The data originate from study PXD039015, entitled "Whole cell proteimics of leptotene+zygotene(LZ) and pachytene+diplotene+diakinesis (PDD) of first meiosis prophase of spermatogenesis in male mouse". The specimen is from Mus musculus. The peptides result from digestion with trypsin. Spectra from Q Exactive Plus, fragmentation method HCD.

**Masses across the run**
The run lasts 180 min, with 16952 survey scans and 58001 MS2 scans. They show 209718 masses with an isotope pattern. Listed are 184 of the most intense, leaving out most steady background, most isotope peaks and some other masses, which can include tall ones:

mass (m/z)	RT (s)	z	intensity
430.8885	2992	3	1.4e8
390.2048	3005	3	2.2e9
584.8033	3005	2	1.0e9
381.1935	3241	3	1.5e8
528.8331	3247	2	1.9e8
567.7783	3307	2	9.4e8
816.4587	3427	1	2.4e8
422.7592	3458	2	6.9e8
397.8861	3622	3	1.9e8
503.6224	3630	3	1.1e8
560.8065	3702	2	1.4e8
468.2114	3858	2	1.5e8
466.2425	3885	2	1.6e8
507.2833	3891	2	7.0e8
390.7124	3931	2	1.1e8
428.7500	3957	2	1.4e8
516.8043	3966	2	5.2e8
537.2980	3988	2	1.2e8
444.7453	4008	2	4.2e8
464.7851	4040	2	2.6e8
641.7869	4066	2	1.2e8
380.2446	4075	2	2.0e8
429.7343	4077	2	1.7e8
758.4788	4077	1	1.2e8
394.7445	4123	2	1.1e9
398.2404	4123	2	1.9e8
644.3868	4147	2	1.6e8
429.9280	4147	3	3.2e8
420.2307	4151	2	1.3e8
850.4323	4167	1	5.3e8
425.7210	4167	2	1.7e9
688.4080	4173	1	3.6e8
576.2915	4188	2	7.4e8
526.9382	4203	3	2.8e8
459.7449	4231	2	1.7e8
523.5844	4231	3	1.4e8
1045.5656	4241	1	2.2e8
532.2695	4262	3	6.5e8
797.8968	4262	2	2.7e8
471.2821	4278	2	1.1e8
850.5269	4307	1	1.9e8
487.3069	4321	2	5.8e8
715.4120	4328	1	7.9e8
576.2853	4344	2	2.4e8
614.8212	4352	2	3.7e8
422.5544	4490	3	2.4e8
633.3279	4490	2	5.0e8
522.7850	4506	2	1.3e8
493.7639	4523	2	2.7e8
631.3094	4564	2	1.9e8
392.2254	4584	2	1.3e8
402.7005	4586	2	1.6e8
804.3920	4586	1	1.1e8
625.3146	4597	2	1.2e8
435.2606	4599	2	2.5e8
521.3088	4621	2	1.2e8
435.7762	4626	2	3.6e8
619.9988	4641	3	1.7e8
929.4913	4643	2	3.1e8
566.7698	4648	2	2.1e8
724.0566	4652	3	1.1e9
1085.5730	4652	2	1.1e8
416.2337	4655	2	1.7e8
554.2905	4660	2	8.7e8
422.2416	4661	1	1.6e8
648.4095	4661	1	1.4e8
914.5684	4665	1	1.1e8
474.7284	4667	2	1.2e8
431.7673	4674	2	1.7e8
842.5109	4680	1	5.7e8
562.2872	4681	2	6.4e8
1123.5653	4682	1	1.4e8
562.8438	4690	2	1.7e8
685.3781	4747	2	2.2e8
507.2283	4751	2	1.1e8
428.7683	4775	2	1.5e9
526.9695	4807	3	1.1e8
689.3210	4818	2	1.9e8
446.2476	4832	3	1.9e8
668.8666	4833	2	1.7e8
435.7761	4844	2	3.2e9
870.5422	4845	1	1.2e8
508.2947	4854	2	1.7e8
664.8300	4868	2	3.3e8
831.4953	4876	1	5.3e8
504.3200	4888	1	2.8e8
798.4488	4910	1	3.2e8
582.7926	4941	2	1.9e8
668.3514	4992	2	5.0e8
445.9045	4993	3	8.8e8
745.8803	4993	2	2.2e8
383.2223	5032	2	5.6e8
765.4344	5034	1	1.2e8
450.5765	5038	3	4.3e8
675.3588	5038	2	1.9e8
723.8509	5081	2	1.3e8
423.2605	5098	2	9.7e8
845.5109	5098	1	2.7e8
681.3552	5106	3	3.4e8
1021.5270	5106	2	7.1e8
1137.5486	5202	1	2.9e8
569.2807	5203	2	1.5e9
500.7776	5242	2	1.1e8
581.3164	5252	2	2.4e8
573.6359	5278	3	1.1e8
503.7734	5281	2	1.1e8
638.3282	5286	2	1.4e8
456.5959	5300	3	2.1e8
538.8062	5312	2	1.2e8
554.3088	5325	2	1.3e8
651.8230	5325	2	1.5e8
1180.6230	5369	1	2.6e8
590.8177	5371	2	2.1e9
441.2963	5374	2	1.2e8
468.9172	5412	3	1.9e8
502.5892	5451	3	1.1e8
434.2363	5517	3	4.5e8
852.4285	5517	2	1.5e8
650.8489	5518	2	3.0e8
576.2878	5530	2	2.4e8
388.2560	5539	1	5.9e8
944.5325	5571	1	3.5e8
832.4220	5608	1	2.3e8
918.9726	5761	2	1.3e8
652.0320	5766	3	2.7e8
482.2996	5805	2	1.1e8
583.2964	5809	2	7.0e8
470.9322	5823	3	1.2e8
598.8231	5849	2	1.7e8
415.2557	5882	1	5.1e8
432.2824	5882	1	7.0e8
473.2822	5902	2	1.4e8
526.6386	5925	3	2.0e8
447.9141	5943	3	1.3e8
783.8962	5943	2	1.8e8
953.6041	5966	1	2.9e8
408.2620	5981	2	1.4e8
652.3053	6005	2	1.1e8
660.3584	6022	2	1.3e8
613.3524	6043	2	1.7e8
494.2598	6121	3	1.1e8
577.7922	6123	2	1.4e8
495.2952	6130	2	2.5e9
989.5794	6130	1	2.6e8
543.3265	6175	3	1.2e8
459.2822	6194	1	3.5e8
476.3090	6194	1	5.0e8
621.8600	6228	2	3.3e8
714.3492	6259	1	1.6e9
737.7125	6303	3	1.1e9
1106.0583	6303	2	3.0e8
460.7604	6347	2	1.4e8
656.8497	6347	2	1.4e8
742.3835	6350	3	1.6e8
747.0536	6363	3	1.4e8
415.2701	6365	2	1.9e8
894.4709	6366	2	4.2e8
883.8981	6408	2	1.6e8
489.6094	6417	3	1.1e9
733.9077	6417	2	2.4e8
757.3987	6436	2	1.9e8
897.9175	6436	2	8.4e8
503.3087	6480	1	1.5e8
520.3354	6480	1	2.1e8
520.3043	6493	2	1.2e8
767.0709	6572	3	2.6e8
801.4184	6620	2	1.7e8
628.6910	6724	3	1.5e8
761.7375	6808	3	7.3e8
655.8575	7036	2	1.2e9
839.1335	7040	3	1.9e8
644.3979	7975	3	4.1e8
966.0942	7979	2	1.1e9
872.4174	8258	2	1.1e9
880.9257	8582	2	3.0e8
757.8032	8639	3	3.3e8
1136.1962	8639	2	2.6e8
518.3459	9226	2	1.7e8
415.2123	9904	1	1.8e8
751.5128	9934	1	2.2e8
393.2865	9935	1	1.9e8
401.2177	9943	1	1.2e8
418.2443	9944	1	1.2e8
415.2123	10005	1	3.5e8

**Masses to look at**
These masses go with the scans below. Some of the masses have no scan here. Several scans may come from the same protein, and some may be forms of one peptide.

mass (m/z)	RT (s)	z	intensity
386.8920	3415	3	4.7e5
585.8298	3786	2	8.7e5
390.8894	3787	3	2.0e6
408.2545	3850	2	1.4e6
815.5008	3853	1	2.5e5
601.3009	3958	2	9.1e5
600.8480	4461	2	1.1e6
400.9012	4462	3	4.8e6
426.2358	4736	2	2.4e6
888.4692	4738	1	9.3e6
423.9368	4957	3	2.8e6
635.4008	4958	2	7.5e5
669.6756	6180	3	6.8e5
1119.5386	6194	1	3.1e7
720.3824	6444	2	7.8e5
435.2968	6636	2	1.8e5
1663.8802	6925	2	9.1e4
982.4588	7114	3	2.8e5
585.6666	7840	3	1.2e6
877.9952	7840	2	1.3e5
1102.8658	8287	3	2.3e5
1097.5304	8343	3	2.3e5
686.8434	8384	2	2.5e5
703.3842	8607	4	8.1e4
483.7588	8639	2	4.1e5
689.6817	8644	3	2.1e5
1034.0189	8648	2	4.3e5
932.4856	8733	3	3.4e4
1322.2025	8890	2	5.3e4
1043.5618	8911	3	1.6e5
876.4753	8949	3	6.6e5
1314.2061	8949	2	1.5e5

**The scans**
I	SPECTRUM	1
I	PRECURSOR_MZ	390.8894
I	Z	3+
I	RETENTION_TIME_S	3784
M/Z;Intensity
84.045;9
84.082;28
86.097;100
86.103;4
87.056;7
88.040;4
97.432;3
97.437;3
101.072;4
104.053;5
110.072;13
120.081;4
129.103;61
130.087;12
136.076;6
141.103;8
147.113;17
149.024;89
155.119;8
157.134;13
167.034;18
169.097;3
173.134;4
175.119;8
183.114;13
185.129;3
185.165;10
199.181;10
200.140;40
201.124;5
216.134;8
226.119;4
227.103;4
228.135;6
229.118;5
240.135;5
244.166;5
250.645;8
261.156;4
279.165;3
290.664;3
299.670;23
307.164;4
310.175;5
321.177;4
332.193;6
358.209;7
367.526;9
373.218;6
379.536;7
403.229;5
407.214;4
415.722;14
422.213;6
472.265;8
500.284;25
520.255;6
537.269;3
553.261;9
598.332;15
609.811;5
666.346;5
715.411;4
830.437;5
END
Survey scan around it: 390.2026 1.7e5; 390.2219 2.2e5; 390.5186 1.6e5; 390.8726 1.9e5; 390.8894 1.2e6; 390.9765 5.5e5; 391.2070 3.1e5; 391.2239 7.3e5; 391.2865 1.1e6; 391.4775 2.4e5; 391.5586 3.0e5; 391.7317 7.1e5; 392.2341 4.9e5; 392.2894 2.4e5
Peptide call: NILDSKPAANK (99%)
Protein: Coronin-1C (Coro1c, Q9WUM4)
Explained peaks: 86.097 imm(L/I); 129.103 y1-H2O; 200.140 a2; 84.082 imm(K-NH3); 500.284 y5; 147.113 y1; 415.722 y8++; 130.087 y1-NH3; 472.265 y9++; 250.645 y5++; 87.056 a1; 358.209 y7++; 228.135 b2; 332.193 y3; 403.229 y4; 240.135 internal PAA; 830.437 y8; 88.040 imm(D); 715.411 y7; 261.156 y2

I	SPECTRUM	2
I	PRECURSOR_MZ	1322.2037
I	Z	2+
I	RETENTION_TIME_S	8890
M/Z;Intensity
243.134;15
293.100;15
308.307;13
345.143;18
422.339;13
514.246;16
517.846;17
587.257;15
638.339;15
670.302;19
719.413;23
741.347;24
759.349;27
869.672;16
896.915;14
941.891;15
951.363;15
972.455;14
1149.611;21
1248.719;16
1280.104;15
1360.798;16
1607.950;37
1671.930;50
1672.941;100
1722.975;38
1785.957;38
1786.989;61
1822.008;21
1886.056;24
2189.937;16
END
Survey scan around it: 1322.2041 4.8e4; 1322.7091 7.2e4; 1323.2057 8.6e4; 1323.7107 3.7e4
Peptide call: EISQETAVNPVDIVSTLQALQM[+15.9949]LK (90%)
Protein: Histone acetyltransferase KAT7 (Kat7, Q5SVQ0)
Explained peaks: 1672.941 y15 M+1; 1671.930 y15; 1785.957 y16; 759.349 b7; 741.347 b7-H2O; 719.413 y6; 670.302 b6-H2O; 1360.798 y12; 587.257 b5; 243.134 b2; 972.455 b9

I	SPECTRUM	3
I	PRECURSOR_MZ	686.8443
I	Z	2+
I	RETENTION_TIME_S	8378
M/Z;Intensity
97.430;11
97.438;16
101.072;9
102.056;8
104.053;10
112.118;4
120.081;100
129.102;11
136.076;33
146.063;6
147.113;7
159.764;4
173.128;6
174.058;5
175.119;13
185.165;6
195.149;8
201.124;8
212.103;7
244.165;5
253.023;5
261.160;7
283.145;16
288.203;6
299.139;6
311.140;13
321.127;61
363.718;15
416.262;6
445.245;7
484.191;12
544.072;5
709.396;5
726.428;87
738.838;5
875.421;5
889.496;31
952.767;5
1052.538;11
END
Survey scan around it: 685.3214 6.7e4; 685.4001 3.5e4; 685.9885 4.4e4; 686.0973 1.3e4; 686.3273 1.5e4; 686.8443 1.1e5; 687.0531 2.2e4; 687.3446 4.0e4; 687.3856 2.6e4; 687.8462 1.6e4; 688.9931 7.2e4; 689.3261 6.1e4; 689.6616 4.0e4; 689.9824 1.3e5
Peptide call: [+42.0106]-MFYYPNVLQR (99%)
Protein: Meiotic recombination protein REC8 homolog (Rec8, Q8C5S7)
Explained peaks: 120.081 imm(F); 726.428 y6; 321.127 b2; 136.076 imm(Y); 889.496 y7; 283.145 internal FY-CO; 363.718 y6++; 311.140 internal FY; 175.119 y1; 484.191 b3; 104.053 imm(M); 101.072 imm(Q); 212.103 internal PN; 445.245 y7++; 416.262 y3; 146.063 a1; 709.396 y6-NH3; 174.058 b1

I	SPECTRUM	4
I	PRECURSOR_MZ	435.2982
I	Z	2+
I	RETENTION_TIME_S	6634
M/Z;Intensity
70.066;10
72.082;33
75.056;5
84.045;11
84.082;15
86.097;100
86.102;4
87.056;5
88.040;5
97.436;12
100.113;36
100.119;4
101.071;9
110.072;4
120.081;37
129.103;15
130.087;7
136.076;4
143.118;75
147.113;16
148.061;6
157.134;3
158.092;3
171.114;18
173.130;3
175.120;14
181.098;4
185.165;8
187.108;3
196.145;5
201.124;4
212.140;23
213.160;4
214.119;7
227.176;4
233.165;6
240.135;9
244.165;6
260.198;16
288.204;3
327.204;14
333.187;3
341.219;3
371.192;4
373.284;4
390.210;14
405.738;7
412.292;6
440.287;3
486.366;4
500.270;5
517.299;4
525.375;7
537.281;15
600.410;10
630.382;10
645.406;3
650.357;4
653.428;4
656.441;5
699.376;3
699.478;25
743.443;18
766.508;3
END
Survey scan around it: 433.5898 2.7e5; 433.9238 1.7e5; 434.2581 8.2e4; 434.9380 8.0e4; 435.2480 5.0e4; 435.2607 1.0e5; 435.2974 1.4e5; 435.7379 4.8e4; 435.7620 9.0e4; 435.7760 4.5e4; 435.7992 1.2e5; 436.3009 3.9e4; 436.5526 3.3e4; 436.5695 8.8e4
Peptide call: GIVNLILK (50%) or GIVNILLK (50%)
These differ only by I and L, which have the same mass.
Protein: Ankyrin repeat and SOCS box protein 3 (Asb3, Q9WV72) (or a close relative)
Explained peaks (first sequence): 86.097 imm(L/I); 143.118 a2; 72.082 imm(V); 699.478 y6; 171.114 b2; 260.198 y2; 147.113 y1; 84.082 imm(K-NH3); 129.103 y1-H2O; 327.204 internal IVN; 600.410 y5; 185.165 internal IV-CO; 130.087 y1-NH3; 214.119 internal VN; 87.056 imm(N); 373.284 y3; 213.160 internal IV; 227.176 internal LI; 486.366 y4; 440.287 internal IVNL; 341.219 internal NLI

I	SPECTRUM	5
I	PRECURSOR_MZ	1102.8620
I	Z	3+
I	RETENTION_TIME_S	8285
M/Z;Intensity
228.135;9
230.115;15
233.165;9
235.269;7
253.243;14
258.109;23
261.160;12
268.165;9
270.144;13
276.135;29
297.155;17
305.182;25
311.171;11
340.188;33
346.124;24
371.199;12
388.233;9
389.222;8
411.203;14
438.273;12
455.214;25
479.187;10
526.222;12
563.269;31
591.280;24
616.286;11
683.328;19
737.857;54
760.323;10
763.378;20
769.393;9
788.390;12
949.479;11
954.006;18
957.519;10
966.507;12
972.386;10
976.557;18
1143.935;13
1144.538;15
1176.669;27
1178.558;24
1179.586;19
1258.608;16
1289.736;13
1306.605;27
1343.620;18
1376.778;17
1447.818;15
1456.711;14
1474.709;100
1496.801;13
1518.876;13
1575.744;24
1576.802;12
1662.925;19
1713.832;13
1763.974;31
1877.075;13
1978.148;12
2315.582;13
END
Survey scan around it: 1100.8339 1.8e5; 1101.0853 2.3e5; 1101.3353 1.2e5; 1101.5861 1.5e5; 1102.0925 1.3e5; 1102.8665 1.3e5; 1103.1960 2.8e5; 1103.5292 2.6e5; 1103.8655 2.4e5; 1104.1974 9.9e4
Peptide call: AQPLEDLDGFQELFQTPAGANDSVTVEESAK (90%)
Protein: Proliferation marker protein Ki-67 (Mki67, E9PVX6)
Explained peaks: 1474.709 y15; 737.857 y15++; 340.188 internal PLE; 563.269 y5; 1306.605 y13; 305.182 y3; 455.214 internal PLED; 1575.744 y16; 1178.558 y11; 346.124 internal EES; 763.378 y7; 683.328 internal PLEDLD; 1343.620 b12; 297.155 b3; 1456.711 b13; 1713.832 b15-H2O; 270.144 internal TPA; 788.390 y16++; 949.479 y9; 616.286 y12-H2O++; 389.222 internal LFQ

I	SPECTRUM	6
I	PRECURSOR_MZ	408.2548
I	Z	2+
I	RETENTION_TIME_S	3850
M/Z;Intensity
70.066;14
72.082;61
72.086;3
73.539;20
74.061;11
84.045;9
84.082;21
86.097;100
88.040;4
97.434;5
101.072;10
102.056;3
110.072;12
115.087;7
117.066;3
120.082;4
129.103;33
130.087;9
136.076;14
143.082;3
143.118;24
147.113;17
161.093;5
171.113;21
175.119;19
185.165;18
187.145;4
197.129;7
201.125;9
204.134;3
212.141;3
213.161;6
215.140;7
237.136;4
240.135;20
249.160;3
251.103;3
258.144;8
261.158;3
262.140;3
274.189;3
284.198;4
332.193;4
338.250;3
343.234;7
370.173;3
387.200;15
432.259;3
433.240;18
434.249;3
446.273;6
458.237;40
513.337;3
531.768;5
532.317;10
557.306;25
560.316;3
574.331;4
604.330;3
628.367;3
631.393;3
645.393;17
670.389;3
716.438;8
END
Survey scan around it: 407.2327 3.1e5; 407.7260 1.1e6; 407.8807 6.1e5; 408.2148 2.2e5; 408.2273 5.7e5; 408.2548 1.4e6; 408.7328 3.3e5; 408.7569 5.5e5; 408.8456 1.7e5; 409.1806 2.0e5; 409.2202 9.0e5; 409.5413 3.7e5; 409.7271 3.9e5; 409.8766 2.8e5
Peptide call: VALVTGQK (99%)
Protein: ATP-dependent RNA helicase DDX51 (Ddx51, Q6P9R1)
Explained peaks: 86.097 imm(L/I); 72.082 imm(V); 129.103 y1-H2O; 143.118 a2; 84.082 imm(K-NH3); 171.113 b2; 433.240 y4; 185.165 internal LV-CO; 645.393 y6; 147.113 y1; 74.061 imm(T); 101.072 imm(Q); 532.317 y5; 130.087 y1-NH3; 84.045 imm(Q-NH3); 201.125 internal VT; 258.144 y2-NH3; 716.438 y7; 213.161 internal LV; 332.193 y3; 284.198 b3; 628.367 y6-NH3
Further peaks fit a co-eluting peptide: GSLVAPDR/2 at m/z 407.73, with 175.119 y1; 387.200 y3; 458.237 y4; 557.306 y5; 670.389 y6

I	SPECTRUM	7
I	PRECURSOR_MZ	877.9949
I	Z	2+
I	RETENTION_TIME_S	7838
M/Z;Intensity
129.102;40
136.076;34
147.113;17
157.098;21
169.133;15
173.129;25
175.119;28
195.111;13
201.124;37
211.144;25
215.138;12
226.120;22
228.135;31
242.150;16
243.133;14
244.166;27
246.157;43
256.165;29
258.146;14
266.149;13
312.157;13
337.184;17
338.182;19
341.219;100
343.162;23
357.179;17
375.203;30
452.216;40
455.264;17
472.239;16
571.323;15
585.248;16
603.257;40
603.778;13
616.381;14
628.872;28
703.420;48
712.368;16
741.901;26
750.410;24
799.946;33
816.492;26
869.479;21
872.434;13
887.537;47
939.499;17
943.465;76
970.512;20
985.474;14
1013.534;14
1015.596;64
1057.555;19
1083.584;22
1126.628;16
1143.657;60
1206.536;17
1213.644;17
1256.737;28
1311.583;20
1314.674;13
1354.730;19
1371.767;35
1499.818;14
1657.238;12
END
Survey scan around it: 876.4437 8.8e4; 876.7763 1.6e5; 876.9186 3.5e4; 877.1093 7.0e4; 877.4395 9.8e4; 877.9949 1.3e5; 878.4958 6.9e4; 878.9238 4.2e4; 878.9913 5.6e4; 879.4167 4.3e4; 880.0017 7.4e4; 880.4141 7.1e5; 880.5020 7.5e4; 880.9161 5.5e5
Peptide call: GVVQDLQQAISKLEAR (99%)
Protein: Elongation factor 1-delta (Eef1d, P57776)
Explained peaks: 1015.596 y9; 1143.657 y10; 703.420 y6; 887.537 y8; 246.157 y2; 129.102 a2; 201.124 internal IS; 1371.767 y12; 799.946 y14++; 228.135 internal VQ; 375.203 y3; 256.165 b3; 175.119 y1; 1256.737 y11; 628.872 y11++; 741.901 y13-NH3++; 816.492 y7; 173.129 internal IS-CO; 750.410 y13++; 343.162 internal VQD; 157.098 b2; 869.479 parent-NH3++; 1354.730 y12-NH3; 939.499 b9; 357.179 internal QDL; 242.150 internal LQ; 1126.628 y10-NH3; 1499.818 y13; 243.133 internal LE; 616.381 y5; 215.138 internal LE-CO

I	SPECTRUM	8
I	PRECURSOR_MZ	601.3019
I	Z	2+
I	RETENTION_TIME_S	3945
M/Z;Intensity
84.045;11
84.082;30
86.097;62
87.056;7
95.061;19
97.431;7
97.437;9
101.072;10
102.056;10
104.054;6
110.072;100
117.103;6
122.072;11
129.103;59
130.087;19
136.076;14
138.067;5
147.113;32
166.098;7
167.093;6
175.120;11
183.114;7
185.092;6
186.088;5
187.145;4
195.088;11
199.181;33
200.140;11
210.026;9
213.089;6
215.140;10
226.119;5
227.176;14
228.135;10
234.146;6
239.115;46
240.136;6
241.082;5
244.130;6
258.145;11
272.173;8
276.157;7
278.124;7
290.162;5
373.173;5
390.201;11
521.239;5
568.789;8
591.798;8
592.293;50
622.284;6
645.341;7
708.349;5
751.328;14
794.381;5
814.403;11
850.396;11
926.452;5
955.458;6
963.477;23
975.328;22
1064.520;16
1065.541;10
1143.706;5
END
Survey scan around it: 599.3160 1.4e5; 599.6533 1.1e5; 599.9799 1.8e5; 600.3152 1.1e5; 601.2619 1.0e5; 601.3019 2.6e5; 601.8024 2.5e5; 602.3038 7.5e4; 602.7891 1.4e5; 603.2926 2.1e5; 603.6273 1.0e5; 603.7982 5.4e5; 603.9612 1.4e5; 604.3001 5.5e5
Peptide call: HTLVETMNEK (99%)
Protein: Proliferation marker protein Ki-67 (Mki67, E9PVX6)
Explained peaks: 110.072 imm(H); 86.097 imm(L/I); 129.103 y1-H2O; 592.293 parent-H2O++; 239.115 b2; 147.113 y1; 84.082 imm(K-NH3); 963.477 y8; 130.087 y1-NH3; 1064.520 y9; 751.328 y6; 390.201 y3; 850.396 y7; 258.145 y2-H2O; 84.045 imm(E-H2O); 215.140 internal TL; 102.056 imm(E); 276.157 y2; 87.056 imm(N); 104.054 imm(M); 622.284 y5; 521.239 y4; 794.381 b7-H2O; 926.452 b8; 373.173 y3-NH3; 187.145 internal TL-CO

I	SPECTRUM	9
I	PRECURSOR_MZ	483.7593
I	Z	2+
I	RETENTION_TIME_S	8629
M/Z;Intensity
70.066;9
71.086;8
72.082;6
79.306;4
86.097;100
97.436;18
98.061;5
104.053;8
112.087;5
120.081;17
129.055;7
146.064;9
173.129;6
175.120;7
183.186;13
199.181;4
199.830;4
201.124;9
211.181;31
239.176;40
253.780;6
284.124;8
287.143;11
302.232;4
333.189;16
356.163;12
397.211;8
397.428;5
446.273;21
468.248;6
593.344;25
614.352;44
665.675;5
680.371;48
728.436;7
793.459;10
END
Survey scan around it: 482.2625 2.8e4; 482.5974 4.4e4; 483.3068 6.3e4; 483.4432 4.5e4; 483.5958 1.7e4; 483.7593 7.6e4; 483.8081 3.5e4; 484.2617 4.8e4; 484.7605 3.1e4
Peptide call: [+42.0106]-MLSFLSAR (99%)
Protein: DNA excision repair protein ERCC-8 (Ercc8, Q8CFD5)
Explained peaks: 86.097 imm(L/I); 680.371 y6; 593.344 y5; 446.273 y4; 120.081 imm(F); 333.189 y3; 356.163 b3-H2O; 287.143 b2; 793.459 y7; 201.124 internal LS; 146.064 a1; 104.053 imm(M); 175.120 y1; 173.129 internal LS-CO; 112.087 imm(R-NH3)

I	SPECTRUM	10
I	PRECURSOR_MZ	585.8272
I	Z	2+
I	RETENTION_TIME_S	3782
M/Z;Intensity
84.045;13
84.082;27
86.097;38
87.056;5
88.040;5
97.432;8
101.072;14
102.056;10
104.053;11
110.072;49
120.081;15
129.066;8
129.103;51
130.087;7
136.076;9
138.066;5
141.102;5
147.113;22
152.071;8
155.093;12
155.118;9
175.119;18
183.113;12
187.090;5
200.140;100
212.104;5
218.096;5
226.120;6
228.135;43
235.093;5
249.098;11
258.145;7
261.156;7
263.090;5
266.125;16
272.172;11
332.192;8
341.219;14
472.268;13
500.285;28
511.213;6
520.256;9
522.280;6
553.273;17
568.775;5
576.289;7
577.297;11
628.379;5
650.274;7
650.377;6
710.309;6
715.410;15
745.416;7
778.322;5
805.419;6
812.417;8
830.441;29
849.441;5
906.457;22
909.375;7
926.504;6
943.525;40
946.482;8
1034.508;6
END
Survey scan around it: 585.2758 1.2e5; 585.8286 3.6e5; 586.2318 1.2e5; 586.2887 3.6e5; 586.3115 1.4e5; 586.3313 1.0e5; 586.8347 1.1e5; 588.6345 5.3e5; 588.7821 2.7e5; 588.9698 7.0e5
The same neutral mass as scan 1, in a different charge state and at about the same time. Shared peaks include scan 1's b2, y1, y2, y3, y5, y7, y8 and y9++.
Peptide call: NILDSKPAANK (99%)
Protein: Coronin-1C (Coro1c, Q9WUM4)
Explained peaks: 200.140 a2; 129.103 y1-H2O; 228.135 b2; 943.525 y9; 86.097 imm(L/I); 830.441 y8; 500.285 y5; 84.082 imm(K-NH3); 147.113 y1; 715.410 y7; 341.219 b3; 472.268 y9++; 332.192 y3; 261.156 y2; 130.087 y1-NH3; 926.504 y9-NH3; 628.379 y6; 88.040 imm(D); 87.056 a1

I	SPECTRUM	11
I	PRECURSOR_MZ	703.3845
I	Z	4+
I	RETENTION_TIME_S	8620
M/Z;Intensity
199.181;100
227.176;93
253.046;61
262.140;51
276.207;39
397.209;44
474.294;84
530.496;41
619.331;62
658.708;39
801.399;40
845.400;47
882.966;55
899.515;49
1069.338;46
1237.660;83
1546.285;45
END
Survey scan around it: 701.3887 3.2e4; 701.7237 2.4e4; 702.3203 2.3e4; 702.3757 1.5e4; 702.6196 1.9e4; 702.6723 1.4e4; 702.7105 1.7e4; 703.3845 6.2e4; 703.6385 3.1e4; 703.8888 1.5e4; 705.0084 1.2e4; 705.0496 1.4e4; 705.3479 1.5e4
Peptide call: LLLPVAEYFPGMQLPPHLSPFVSEK as its M+1 isotope (55%)
Protein: Pescadillo homolog (Pes1, Q9EQ61), if the peptide is right
Explained peaks: 199.181 a2; 227.176 b2; 1237.660 y11; 619.331 y11++; 397.209 y7++

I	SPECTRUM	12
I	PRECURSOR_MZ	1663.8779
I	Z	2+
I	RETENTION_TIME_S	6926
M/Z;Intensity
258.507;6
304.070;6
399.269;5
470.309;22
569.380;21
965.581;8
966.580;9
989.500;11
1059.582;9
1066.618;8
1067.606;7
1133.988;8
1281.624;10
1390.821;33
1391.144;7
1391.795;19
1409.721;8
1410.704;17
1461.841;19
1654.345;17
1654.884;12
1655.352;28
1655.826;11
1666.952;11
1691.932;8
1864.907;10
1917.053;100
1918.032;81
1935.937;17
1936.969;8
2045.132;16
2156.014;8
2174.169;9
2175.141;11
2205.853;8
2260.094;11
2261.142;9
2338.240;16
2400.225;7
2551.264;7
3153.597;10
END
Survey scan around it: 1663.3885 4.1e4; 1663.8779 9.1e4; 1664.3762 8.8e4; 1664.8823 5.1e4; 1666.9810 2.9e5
Peptide call: GVNIGGAGSYIYEKPQTEAPQVTGPIEVPVVR as its M+1 isotope (90%)
Protein: Cysteine-rich protein 2 (Crip2, Q9DCT8)
Explained peaks: 1917.053 y18; 1390.821 y13; 470.309 y4; 569.380 y5; 1461.841 y14; 1654.345 parent-H2O++; 1935.937 b19; 2045.132 y19; 1654.884 parent-NH3++; 2260.094 b22; 989.500 b11; 1864.907 b18; 1281.624 b13; 2174.169 y20; 966.580 y9 M+1; 1691.932 y16; 1066.618 y10; 965.581 y9; 1409.721 b14; 2400.225 b24-H2O

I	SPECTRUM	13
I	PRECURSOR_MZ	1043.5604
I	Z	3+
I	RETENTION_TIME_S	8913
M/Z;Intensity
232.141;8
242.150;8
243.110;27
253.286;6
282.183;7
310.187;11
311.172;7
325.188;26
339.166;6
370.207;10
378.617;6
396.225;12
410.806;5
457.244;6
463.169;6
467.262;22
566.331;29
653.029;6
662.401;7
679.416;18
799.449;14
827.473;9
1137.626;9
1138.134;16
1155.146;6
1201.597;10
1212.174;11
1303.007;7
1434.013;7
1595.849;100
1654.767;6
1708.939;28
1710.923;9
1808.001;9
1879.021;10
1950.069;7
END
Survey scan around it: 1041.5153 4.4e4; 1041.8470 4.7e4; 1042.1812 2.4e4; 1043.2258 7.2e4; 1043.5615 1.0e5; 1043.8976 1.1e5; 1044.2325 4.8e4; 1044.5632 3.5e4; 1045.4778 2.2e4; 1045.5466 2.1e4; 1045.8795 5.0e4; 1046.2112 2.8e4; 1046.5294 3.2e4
Peptide call: ANGITSYFPVQAAVIPALLESADHGFLIGR as its M+1 isotope (85%)
Protein: ATP-dependent RNA helicase DDX51 (Ddx51, Q6P9R1)
Explained peaks: 1595.849 y15; 566.331 internal PVQAAV; 1708.939 y16; 243.110 b3; 325.188 internal PVQ; 467.262 internal PVQAA; 1138.134 y22++ M+1; 799.449 y7; 396.225 internal PVQA; 1201.597 y11; 370.207 internal VQAA; 1879.021 y18; 1137.626 y22++; 1808.001 y17; 232.141 y2; 242.150 internal AAV; 662.401 y6; 1950.069 y19; 282.183 internal IPA; 457.244 b5; 339.166 b4-NH3

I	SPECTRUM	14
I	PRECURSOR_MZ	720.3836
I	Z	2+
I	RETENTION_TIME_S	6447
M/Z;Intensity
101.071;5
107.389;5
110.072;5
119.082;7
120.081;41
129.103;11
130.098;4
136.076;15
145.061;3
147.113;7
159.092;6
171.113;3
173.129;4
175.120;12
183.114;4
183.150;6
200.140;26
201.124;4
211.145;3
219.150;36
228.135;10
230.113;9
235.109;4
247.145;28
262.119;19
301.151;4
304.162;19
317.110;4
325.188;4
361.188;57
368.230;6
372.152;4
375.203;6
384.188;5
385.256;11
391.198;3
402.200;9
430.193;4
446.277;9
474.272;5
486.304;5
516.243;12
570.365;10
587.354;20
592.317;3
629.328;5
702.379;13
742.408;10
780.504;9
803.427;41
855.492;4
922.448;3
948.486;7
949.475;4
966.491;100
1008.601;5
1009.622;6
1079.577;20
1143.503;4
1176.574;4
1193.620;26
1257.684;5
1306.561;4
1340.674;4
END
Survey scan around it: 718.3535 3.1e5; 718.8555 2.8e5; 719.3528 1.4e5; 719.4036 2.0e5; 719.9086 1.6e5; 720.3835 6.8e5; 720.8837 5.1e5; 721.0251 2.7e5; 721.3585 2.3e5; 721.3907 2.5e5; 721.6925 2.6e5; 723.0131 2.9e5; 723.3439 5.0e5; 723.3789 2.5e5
Peptide call: VFNIYTDTTPLR (99%)
Protein: ATP-dependent RNA helicase DDX51 (Ddx51, Q6P9R1)
Explained peaks: 966.491 y8; 361.188 b3; 803.427 y7; 120.081 imm(F); 219.150 a2; 247.145 b2; 1193.620 y10; 200.140 internal NI-CO; 587.354 y5; 1079.577 y9; 262.119 internal FN; 136.076 imm(Y); 702.379 y6; 175.120 y1; 385.256 y3; 228.135 internal NI; 446.277 a4; 948.486 y8-H2O; 368.230 y3-NH3; 183.150 internal PL-CO; 375.203 internal FNI; 486.304 y4; 474.272 b4; 391.198 internal NIY; 211.145 internal PL
Further peaks fit a co-eluting peptide: TQAVFNHTEDYILLPDER/3 at m/z 721.02, with 230.113 b2; 301.151 b3; 304.162 y2; 516.243 y4; 629.328 y5; 742.408 y6; 855.492 y7; 1143.503 b10

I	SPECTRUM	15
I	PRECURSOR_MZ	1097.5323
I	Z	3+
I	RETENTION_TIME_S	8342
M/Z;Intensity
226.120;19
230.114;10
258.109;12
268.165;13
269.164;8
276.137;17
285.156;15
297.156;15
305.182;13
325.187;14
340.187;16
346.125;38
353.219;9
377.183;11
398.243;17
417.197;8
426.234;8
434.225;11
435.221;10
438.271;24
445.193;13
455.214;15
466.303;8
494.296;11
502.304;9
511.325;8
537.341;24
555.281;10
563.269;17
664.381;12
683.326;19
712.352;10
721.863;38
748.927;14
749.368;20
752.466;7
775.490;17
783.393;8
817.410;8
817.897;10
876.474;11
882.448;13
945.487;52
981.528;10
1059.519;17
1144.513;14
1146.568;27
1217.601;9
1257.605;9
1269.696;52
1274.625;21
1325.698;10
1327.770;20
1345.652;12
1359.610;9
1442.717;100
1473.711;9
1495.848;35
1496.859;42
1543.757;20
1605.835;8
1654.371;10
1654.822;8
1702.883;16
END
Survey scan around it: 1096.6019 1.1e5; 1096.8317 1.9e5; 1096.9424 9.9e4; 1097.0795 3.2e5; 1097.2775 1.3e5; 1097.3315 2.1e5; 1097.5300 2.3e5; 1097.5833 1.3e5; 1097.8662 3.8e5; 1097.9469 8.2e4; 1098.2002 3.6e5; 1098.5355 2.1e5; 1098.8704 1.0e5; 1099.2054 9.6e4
Peptide call: SQPLEDLDGFQELFQTPAGASNPVSVEESAK (99%)
Protein: Proliferation marker protein Ki-67 (Mki67, E9PVX6)
Explained peaks: 1442.717 y15; 945.487 y9; 721.863 y15++; 346.125 internal EES; 1146.568 y11; 1274.625 y13; 749.368 y7; 1543.757 y16; 226.120 internal PAG; 683.326 internal PLEDLD; 398.243 a4; 1059.519 y10; 563.269 y5; 340.187 internal PLE; 455.214 internal PLED; 297.156 internal PAGA; 285.156 a3; 305.182 y3; 445.193 internal SVEE; 1345.652 y14; 377.183 internal FQT; 434.225 y4; 555.281 b5; 1359.610 b12; 1217.601 y12; 1257.605 y13-NH3; 783.393 b7; 426.234 b4; 417.197 y4-NH3

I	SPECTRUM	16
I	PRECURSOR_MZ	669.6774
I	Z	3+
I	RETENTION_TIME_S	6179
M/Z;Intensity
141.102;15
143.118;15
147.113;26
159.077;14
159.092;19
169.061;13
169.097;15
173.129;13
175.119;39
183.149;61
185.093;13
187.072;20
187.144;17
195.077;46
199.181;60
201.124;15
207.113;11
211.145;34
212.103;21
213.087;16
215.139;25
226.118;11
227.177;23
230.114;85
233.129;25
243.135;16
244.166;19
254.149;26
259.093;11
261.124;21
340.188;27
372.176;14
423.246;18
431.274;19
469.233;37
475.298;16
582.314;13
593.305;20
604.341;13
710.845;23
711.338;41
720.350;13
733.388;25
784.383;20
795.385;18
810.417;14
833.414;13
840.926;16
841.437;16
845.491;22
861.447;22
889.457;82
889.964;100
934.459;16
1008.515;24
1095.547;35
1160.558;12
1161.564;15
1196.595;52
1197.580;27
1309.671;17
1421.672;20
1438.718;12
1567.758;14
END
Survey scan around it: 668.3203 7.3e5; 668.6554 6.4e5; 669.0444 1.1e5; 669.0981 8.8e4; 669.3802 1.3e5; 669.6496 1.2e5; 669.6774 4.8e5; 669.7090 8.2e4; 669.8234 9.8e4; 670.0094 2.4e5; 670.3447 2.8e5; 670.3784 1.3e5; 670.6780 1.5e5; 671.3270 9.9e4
Peptide call: TQPLEELTSFQEETAKR (99%)
Protein: Proliferation marker protein Ki-67 (Mki67, E9PVX6)
Explained peaks: 889.964 y15++ M+1; 230.114 b2; 889.457 y15++; 1196.595 y10; 175.119 y1; 469.233 internal PLEE; 1095.547 y9; 340.188 internal PLE; 733.388 y6; 1008.515 y8; 861.447 y7; 212.103 b2-H2O; 593.305 y15+++; 784.383 y13++; 1309.671 y11; 840.926 y14++; 213.087 b2-NH3; 475.298 y4; 1567.758 y13; 372.176 internal LEE; 604.341 y5; 582.314 internal PLEEL; 1438.718 y12

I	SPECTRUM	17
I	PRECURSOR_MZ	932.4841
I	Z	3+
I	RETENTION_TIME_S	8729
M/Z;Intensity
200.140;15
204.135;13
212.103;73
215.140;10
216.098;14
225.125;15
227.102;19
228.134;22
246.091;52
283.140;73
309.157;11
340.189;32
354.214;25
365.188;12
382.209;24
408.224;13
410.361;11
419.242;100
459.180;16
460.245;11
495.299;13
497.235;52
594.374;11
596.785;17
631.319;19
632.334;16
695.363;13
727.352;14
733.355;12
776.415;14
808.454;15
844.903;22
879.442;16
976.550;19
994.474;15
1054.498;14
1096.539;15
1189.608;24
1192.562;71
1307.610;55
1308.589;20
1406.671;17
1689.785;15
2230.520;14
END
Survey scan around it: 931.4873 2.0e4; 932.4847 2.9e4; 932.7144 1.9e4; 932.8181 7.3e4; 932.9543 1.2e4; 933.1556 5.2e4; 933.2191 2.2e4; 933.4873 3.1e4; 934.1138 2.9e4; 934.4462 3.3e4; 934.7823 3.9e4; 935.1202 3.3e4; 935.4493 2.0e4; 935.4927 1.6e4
Peptide call: AALNPEIVSVIPNAVDPTDFTPDPFR (90%)
Protein: Phosphatidylinositol N-acetylglucosaminyltransferase subunit A (Piga, Q64323)
Explained peaks: 419.242 y3; 283.140 internal PNA; 1192.562 y10; 1307.610 y11; 497.235 internal PNAVD; 340.189 internal PEI; 382.209 internal PNAV; 844.903 y15++; 631.319 y5; 976.550 b10-H2O; 1406.671 y12; 596.785 y10++; 879.442 y7; 808.454 b8; 994.474 y8

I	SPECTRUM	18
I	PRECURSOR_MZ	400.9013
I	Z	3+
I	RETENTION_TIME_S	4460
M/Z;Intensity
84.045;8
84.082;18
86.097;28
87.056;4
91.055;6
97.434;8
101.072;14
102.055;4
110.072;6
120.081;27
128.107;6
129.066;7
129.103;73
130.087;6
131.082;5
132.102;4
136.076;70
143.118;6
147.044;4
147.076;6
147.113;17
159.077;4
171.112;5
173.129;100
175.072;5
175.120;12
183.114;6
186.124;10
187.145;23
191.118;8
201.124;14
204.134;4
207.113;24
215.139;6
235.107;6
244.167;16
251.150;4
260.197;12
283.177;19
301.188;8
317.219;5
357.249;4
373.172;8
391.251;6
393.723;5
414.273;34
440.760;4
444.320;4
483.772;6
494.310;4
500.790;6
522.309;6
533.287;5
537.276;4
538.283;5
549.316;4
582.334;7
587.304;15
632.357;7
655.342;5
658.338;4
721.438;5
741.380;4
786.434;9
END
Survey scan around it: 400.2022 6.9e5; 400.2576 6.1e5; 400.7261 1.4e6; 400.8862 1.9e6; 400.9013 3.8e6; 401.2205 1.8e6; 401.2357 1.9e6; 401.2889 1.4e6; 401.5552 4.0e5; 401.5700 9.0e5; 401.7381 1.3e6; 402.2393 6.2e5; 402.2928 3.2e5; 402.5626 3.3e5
Peptide call: TVTLKEDPGKI (99%)
Protein: Glutamine--tRNA ligase (Qars1, Q8BML9)
Explained peaks: 173.129 a2; 414.273 y4; 86.097 imm(L/I); 283.177 internal PGK; 84.082 imm(K-NH3); 201.124 b2; 260.197 y2; 786.434 y7; 373.172 internal KED; 84.045 imm(E-H2O); 500.790 y9++; 183.114 b2-H2O; 317.219 y3; 393.723 y7++; 102.055 imm(E); 658.338 y6; 132.102 y1

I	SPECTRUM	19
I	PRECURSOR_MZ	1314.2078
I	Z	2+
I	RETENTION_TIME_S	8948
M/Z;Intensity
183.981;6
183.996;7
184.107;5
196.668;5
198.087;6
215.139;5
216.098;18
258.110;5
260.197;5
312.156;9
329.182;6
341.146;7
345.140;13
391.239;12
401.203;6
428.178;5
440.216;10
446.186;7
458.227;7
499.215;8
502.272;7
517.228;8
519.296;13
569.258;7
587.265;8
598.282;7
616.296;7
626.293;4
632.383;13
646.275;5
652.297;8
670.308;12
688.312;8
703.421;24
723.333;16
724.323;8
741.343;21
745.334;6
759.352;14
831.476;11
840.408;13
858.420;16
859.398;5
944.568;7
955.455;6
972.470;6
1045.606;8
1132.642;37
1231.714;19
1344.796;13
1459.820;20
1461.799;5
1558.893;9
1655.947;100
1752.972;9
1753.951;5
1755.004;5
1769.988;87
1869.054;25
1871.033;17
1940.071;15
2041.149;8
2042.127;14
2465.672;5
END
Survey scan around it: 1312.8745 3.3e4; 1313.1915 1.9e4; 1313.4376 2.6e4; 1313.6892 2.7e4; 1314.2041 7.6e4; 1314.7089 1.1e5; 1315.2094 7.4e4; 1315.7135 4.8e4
Relative to scan 2, this peptide measures about 15.99 Da lighter. Recurring here: that scan's b5, b7 and b9. Shifted by that mass: that scan's y6 to 703.421, y12 to 1344.796, y15 to 1655.947, y16 to 1769.988.
Peptide call: EISQETAVNPVDIVSTLQALQMLK (99%)
Protein: Histone acetyltransferase KAT7 (Kat7, Q5SVQ0)
Explained peaks: 1655.947 y15; 1769.988 y16; 1132.642 y10; 1869.054 y17; 703.421 y6; 741.343 b7-H2O; 1459.820 y13; 1231.714 y11; 216.098 internal SQ; 858.420 b8; 1940.071 y18; 759.352 b7; 840.408 b8-H2O; 519.296 y4; 1344.796 y12; 345.140 internal SQE; 632.383 y5; 670.308 b6-H2O; 391.239 y3; 831.476 y7; 440.216 b4-H2O; 1752.972 y16-NH3; 1558.893 y14; 312.156 b3-H2O; 1045.606 y9; 587.265 b5; 688.312 b6; 2041.149 y19; 458.227 b4; 569.258 b5-H2O; 502.272 y4-NH3; 446.186 internal SQET; 944.568 y8; 972.470 b9; 329.182 internal ISQ; 401.203 internal ETAV; 198.087 internal SQ-H2O; 260.197 y2; 215.139 a2; 258.110 internal QE

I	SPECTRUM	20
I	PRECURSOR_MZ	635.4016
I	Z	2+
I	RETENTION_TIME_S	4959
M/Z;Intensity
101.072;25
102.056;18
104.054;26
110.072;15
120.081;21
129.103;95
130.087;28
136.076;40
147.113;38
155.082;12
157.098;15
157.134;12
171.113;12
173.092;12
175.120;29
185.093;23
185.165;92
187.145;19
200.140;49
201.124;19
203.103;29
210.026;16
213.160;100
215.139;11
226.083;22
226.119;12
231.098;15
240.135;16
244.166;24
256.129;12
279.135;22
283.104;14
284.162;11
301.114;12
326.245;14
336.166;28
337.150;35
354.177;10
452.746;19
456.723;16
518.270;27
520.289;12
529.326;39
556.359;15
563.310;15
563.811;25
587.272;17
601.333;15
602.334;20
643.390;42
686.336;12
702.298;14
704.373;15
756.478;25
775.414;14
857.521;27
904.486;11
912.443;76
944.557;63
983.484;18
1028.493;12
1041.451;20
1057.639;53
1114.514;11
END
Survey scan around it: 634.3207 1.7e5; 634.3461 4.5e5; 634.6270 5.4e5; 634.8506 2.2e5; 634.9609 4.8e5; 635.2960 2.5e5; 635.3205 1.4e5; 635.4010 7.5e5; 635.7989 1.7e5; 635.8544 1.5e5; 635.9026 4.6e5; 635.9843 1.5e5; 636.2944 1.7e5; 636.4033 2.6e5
Peptide call: LVLSTLSGRPVK (99%)
Protein: RNA 3'-terminal phosphate cyclase-like protein (Rcl1, Q9JJT0)
Explained peaks: 213.160 b2; 129.103 y1-H2O; 185.165 a2; 944.557 y9; 1057.639 y10; 643.390 y6; 529.326 y10++; 147.113 y1; 130.087 y1-NH3; 857.521 y8; 756.478 y7; 556.359 y5; 326.245 b3

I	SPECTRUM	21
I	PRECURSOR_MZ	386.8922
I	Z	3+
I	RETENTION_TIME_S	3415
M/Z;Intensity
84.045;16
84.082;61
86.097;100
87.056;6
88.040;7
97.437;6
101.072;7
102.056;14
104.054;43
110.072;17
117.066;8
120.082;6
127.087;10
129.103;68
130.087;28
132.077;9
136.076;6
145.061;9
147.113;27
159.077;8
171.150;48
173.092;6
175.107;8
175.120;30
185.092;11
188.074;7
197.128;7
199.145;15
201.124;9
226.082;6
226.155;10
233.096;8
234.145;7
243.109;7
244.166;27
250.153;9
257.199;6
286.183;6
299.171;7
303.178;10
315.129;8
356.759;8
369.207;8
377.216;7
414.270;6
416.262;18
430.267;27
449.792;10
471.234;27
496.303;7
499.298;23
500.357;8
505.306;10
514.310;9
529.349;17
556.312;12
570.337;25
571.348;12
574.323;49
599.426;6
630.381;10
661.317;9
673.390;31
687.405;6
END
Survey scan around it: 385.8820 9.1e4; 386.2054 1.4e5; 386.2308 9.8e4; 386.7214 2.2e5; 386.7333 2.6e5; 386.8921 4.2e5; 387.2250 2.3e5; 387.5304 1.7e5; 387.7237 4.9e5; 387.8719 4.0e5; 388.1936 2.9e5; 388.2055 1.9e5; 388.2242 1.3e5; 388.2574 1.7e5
Peptide call: MEADLVKKPK (99%)
Protein: Glutamine--tRNA ligase (Qars1, Q8BML9)
Explained peaks: 86.097 imm(L/I); 129.103 y1-H2O; 84.082 imm(K-NH3); 104.054 imm(M); 130.087 y1-NH3; 147.113 y1; 244.166 y2; 84.045 imm(E-H2O); 102.056 imm(E); 226.155 y2-H2O; 505.306 y9-H2O++; 449.792 y8++; 514.310 y9++; 500.357 y4; 233.096 a2; 356.759 y6++; 88.040 imm(D); 599.426 y5; 414.270 y7++

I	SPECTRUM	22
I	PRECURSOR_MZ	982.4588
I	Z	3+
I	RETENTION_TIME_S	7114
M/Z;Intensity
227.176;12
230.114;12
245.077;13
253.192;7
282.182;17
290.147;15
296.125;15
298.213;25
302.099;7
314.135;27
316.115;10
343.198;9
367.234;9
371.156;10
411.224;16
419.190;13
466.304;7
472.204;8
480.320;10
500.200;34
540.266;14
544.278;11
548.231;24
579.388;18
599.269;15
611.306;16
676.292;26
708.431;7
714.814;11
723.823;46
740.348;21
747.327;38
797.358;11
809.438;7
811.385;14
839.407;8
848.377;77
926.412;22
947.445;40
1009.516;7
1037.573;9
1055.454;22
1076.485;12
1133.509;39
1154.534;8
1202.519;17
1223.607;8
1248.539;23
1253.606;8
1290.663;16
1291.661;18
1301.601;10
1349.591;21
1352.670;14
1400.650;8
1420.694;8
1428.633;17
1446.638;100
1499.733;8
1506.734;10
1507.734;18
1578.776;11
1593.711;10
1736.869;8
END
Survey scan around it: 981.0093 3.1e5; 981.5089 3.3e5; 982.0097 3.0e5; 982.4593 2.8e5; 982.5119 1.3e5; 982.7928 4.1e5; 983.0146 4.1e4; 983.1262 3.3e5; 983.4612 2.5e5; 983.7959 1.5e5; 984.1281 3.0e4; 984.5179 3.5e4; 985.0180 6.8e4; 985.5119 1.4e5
Peptide call: VVVPAIEEAEADEFPTDGEVTAQEEDR (99%)
Protein: Pescadillo homolog (Pes1, Q9EQ61)
Explained peaks: 1446.638 y13; 848.377 y7; 723.823 y13++; 947.445 y8; 1133.509 y10; 747.327 y6; 500.200 internal PTDGE; 314.135 internal PTD; 676.292 y5; 298.213 b3; 548.231 y4; 1248.539 y11; 1349.591 y12; 579.388 b6; 282.182 internal PAI; 1428.633 y13-H2O; 411.224 internal PAIE; 611.306 internal PAIEEA; 599.269 internal PTDGEV; 290.147 y2; 296.125 internal PTD-H2O; 540.266 internal PAIEE; 1352.670 b13; 245.077 internal DE; 419.190 y3; 1076.485 y9; 797.358 y14++; 1578.776 b15-H2O; 714.814 y13-H2O++; 1593.711 y14; 371.156 internal PTDG; 316.115 internal EAD; 367.234 internal VVPA; 1499.733 b14; 302.099 internal DGE; 708.431 b7; 466.304 b5

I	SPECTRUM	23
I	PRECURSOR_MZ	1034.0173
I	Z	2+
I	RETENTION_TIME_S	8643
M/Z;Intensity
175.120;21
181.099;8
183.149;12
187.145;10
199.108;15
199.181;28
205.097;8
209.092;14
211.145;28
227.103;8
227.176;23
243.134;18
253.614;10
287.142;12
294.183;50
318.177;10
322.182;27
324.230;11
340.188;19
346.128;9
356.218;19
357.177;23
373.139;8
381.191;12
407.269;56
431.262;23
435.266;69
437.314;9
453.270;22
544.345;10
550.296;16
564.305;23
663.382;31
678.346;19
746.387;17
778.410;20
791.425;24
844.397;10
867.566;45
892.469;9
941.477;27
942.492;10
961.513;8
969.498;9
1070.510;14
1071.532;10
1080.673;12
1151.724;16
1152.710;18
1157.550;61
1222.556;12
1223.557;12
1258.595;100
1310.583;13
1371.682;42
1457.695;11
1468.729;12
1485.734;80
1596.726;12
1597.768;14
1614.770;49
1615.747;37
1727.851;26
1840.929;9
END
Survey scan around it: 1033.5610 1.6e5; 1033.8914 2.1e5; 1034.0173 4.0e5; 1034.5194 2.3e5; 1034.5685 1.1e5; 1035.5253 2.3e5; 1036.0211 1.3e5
Peptide call: EPLLENLTSEYDLDLFR (99%)
Protein: Histone acetyltransferase KAT7 (Kat7, Q5SVQ0)
Explained peaks: 1258.595 y10; 1485.734 y12; 435.266 y3; 1157.550 y9; 1614.770 y13; 1371.682 y11; 1615.747 b14-NH3; 663.382 y5; 199.181 internal LL-CO; 211.145 internal PL; 941.477 y7; 322.182 y2; 1727.851 y14; 791.425 b7-H2O; 357.177 internal LEN; 227.176 internal LL; 564.305 b5-H2O; 453.270 b4; 175.120 y1; 778.410 y6; 678.346 b6-H2O; 356.218 internal LLE; 340.188 b3; 243.134 internal LE; 550.296 y4; 199.108 a2; 1070.510 y8; 209.092 b2-H2O; 183.149 internal PL-CO; 324.230 internal PLL; 969.498 y16++; 892.469 b8-H2O; 1840.929 y15; 227.103 b2

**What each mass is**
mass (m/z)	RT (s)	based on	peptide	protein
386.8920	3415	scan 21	MEADLVKKPK	Qars1
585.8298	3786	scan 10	NILDSKPAANK	Coro1c
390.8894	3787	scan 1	NILDSKPAANK	Coro1c
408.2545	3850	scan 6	VALVTGQK	Ddx51
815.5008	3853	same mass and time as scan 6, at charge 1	VALVTGQK	Ddx51
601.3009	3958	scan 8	HTLVETMNEK	Mki67
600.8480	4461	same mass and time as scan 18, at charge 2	TVTLKEDPGKI	Qars1
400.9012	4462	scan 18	TVTLKEDPGKI	Qars1
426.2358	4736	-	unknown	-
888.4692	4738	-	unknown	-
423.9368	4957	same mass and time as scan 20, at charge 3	LVLSTLSGRPVK	Rcl1
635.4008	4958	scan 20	LVLSTLSGRPVK	Rcl1
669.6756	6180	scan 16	TQPLEELTSFQEETAKR	Mki67
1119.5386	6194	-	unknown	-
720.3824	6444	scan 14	VFNIYTDTTPLR	Ddx51
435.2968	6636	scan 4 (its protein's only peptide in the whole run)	GIVNLILK (I or L uncertain)	Asb3 (or a close relative) (rests on one peptide)
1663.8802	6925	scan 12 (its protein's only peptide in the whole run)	GVNIGGAGSYIYEKPQTEAPQVTGPIEVPVVR as its M+1 isotope	Crip2 (rests on one peptide)
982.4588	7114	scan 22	VVVPAIEEAEADEFPTDGEVTAQEEDR	Pes1
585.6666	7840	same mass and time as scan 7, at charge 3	GVVQDLQQAISKLEAR	Eef1d
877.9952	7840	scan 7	GVVQDLQQAISKLEAR	Eef1d
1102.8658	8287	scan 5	AQPLEDLDGFQELFQTPAGANDSVTVEESAK	Mki67
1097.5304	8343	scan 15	SQPLEDLDGFQELFQTPAGASNPVSVEESAK	Mki67
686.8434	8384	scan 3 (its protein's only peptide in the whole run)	[+42.0106]-MFYYPNVLQR	Rec8 (rests on one peptide)
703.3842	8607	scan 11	LLLPVAEYFPGMQLPPHLSPFVSEK as its M+1 isotope (uncertain)	Pes1, if the peptide is right
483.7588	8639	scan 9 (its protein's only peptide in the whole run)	[+42.0106]-MLSFLSAR	Ercc8 (rests on one peptide)
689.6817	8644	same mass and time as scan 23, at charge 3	EPLLENLTSEYDLDLFR	Kat7
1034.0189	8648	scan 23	EPLLENLTSEYDLDLFR	Kat7
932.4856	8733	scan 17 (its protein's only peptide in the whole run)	AALNPEIVSVIPNAVDPTDFTPDPFR	Piga (rests on one peptide)
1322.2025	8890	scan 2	EISQETAVNPVDIVSTLQALQM[+15.9949]LK	Kat7
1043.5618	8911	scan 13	ANGITSYFPVQAAVIPALLESADHGFLIGR as its M+1 isotope	Ddx51
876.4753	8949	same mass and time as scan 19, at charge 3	EISQETAVNPVDIVSTLQALQMLK	Kat7
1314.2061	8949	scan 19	EISQETAVNPVDIVSTLQALQMLK	Kat7

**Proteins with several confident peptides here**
- Scans 2, 19 and 23: 2 peptides of Histone acetyltransferase KAT7 (Kat7, Q5SVQ0). These scans cover residues 297-313 and 545-568 of its 613 residues.
- Scans 5, 8, 15 and 16: 4 peptides of Proliferation marker protein Ki-67 (Mki67, E9PVX6). These scans cover residues 822-831, 1320-1350, 2268-2298 and 2628-2644 of its 3177 residues.
- Scans 6, 13 and 14: 3 peptides of ATP-dependent RNA helicase DDX51 (Ddx51, Q6P9R1). These scans cover residues 187-216 and 272-291 of its 639 residues.
- Scans 18 and 21: 2 peptides of Glutamine--tRNA ligase (Qars1, Q8BML9). These scans cover residues 181-190 and 765-775 of its 775 residues.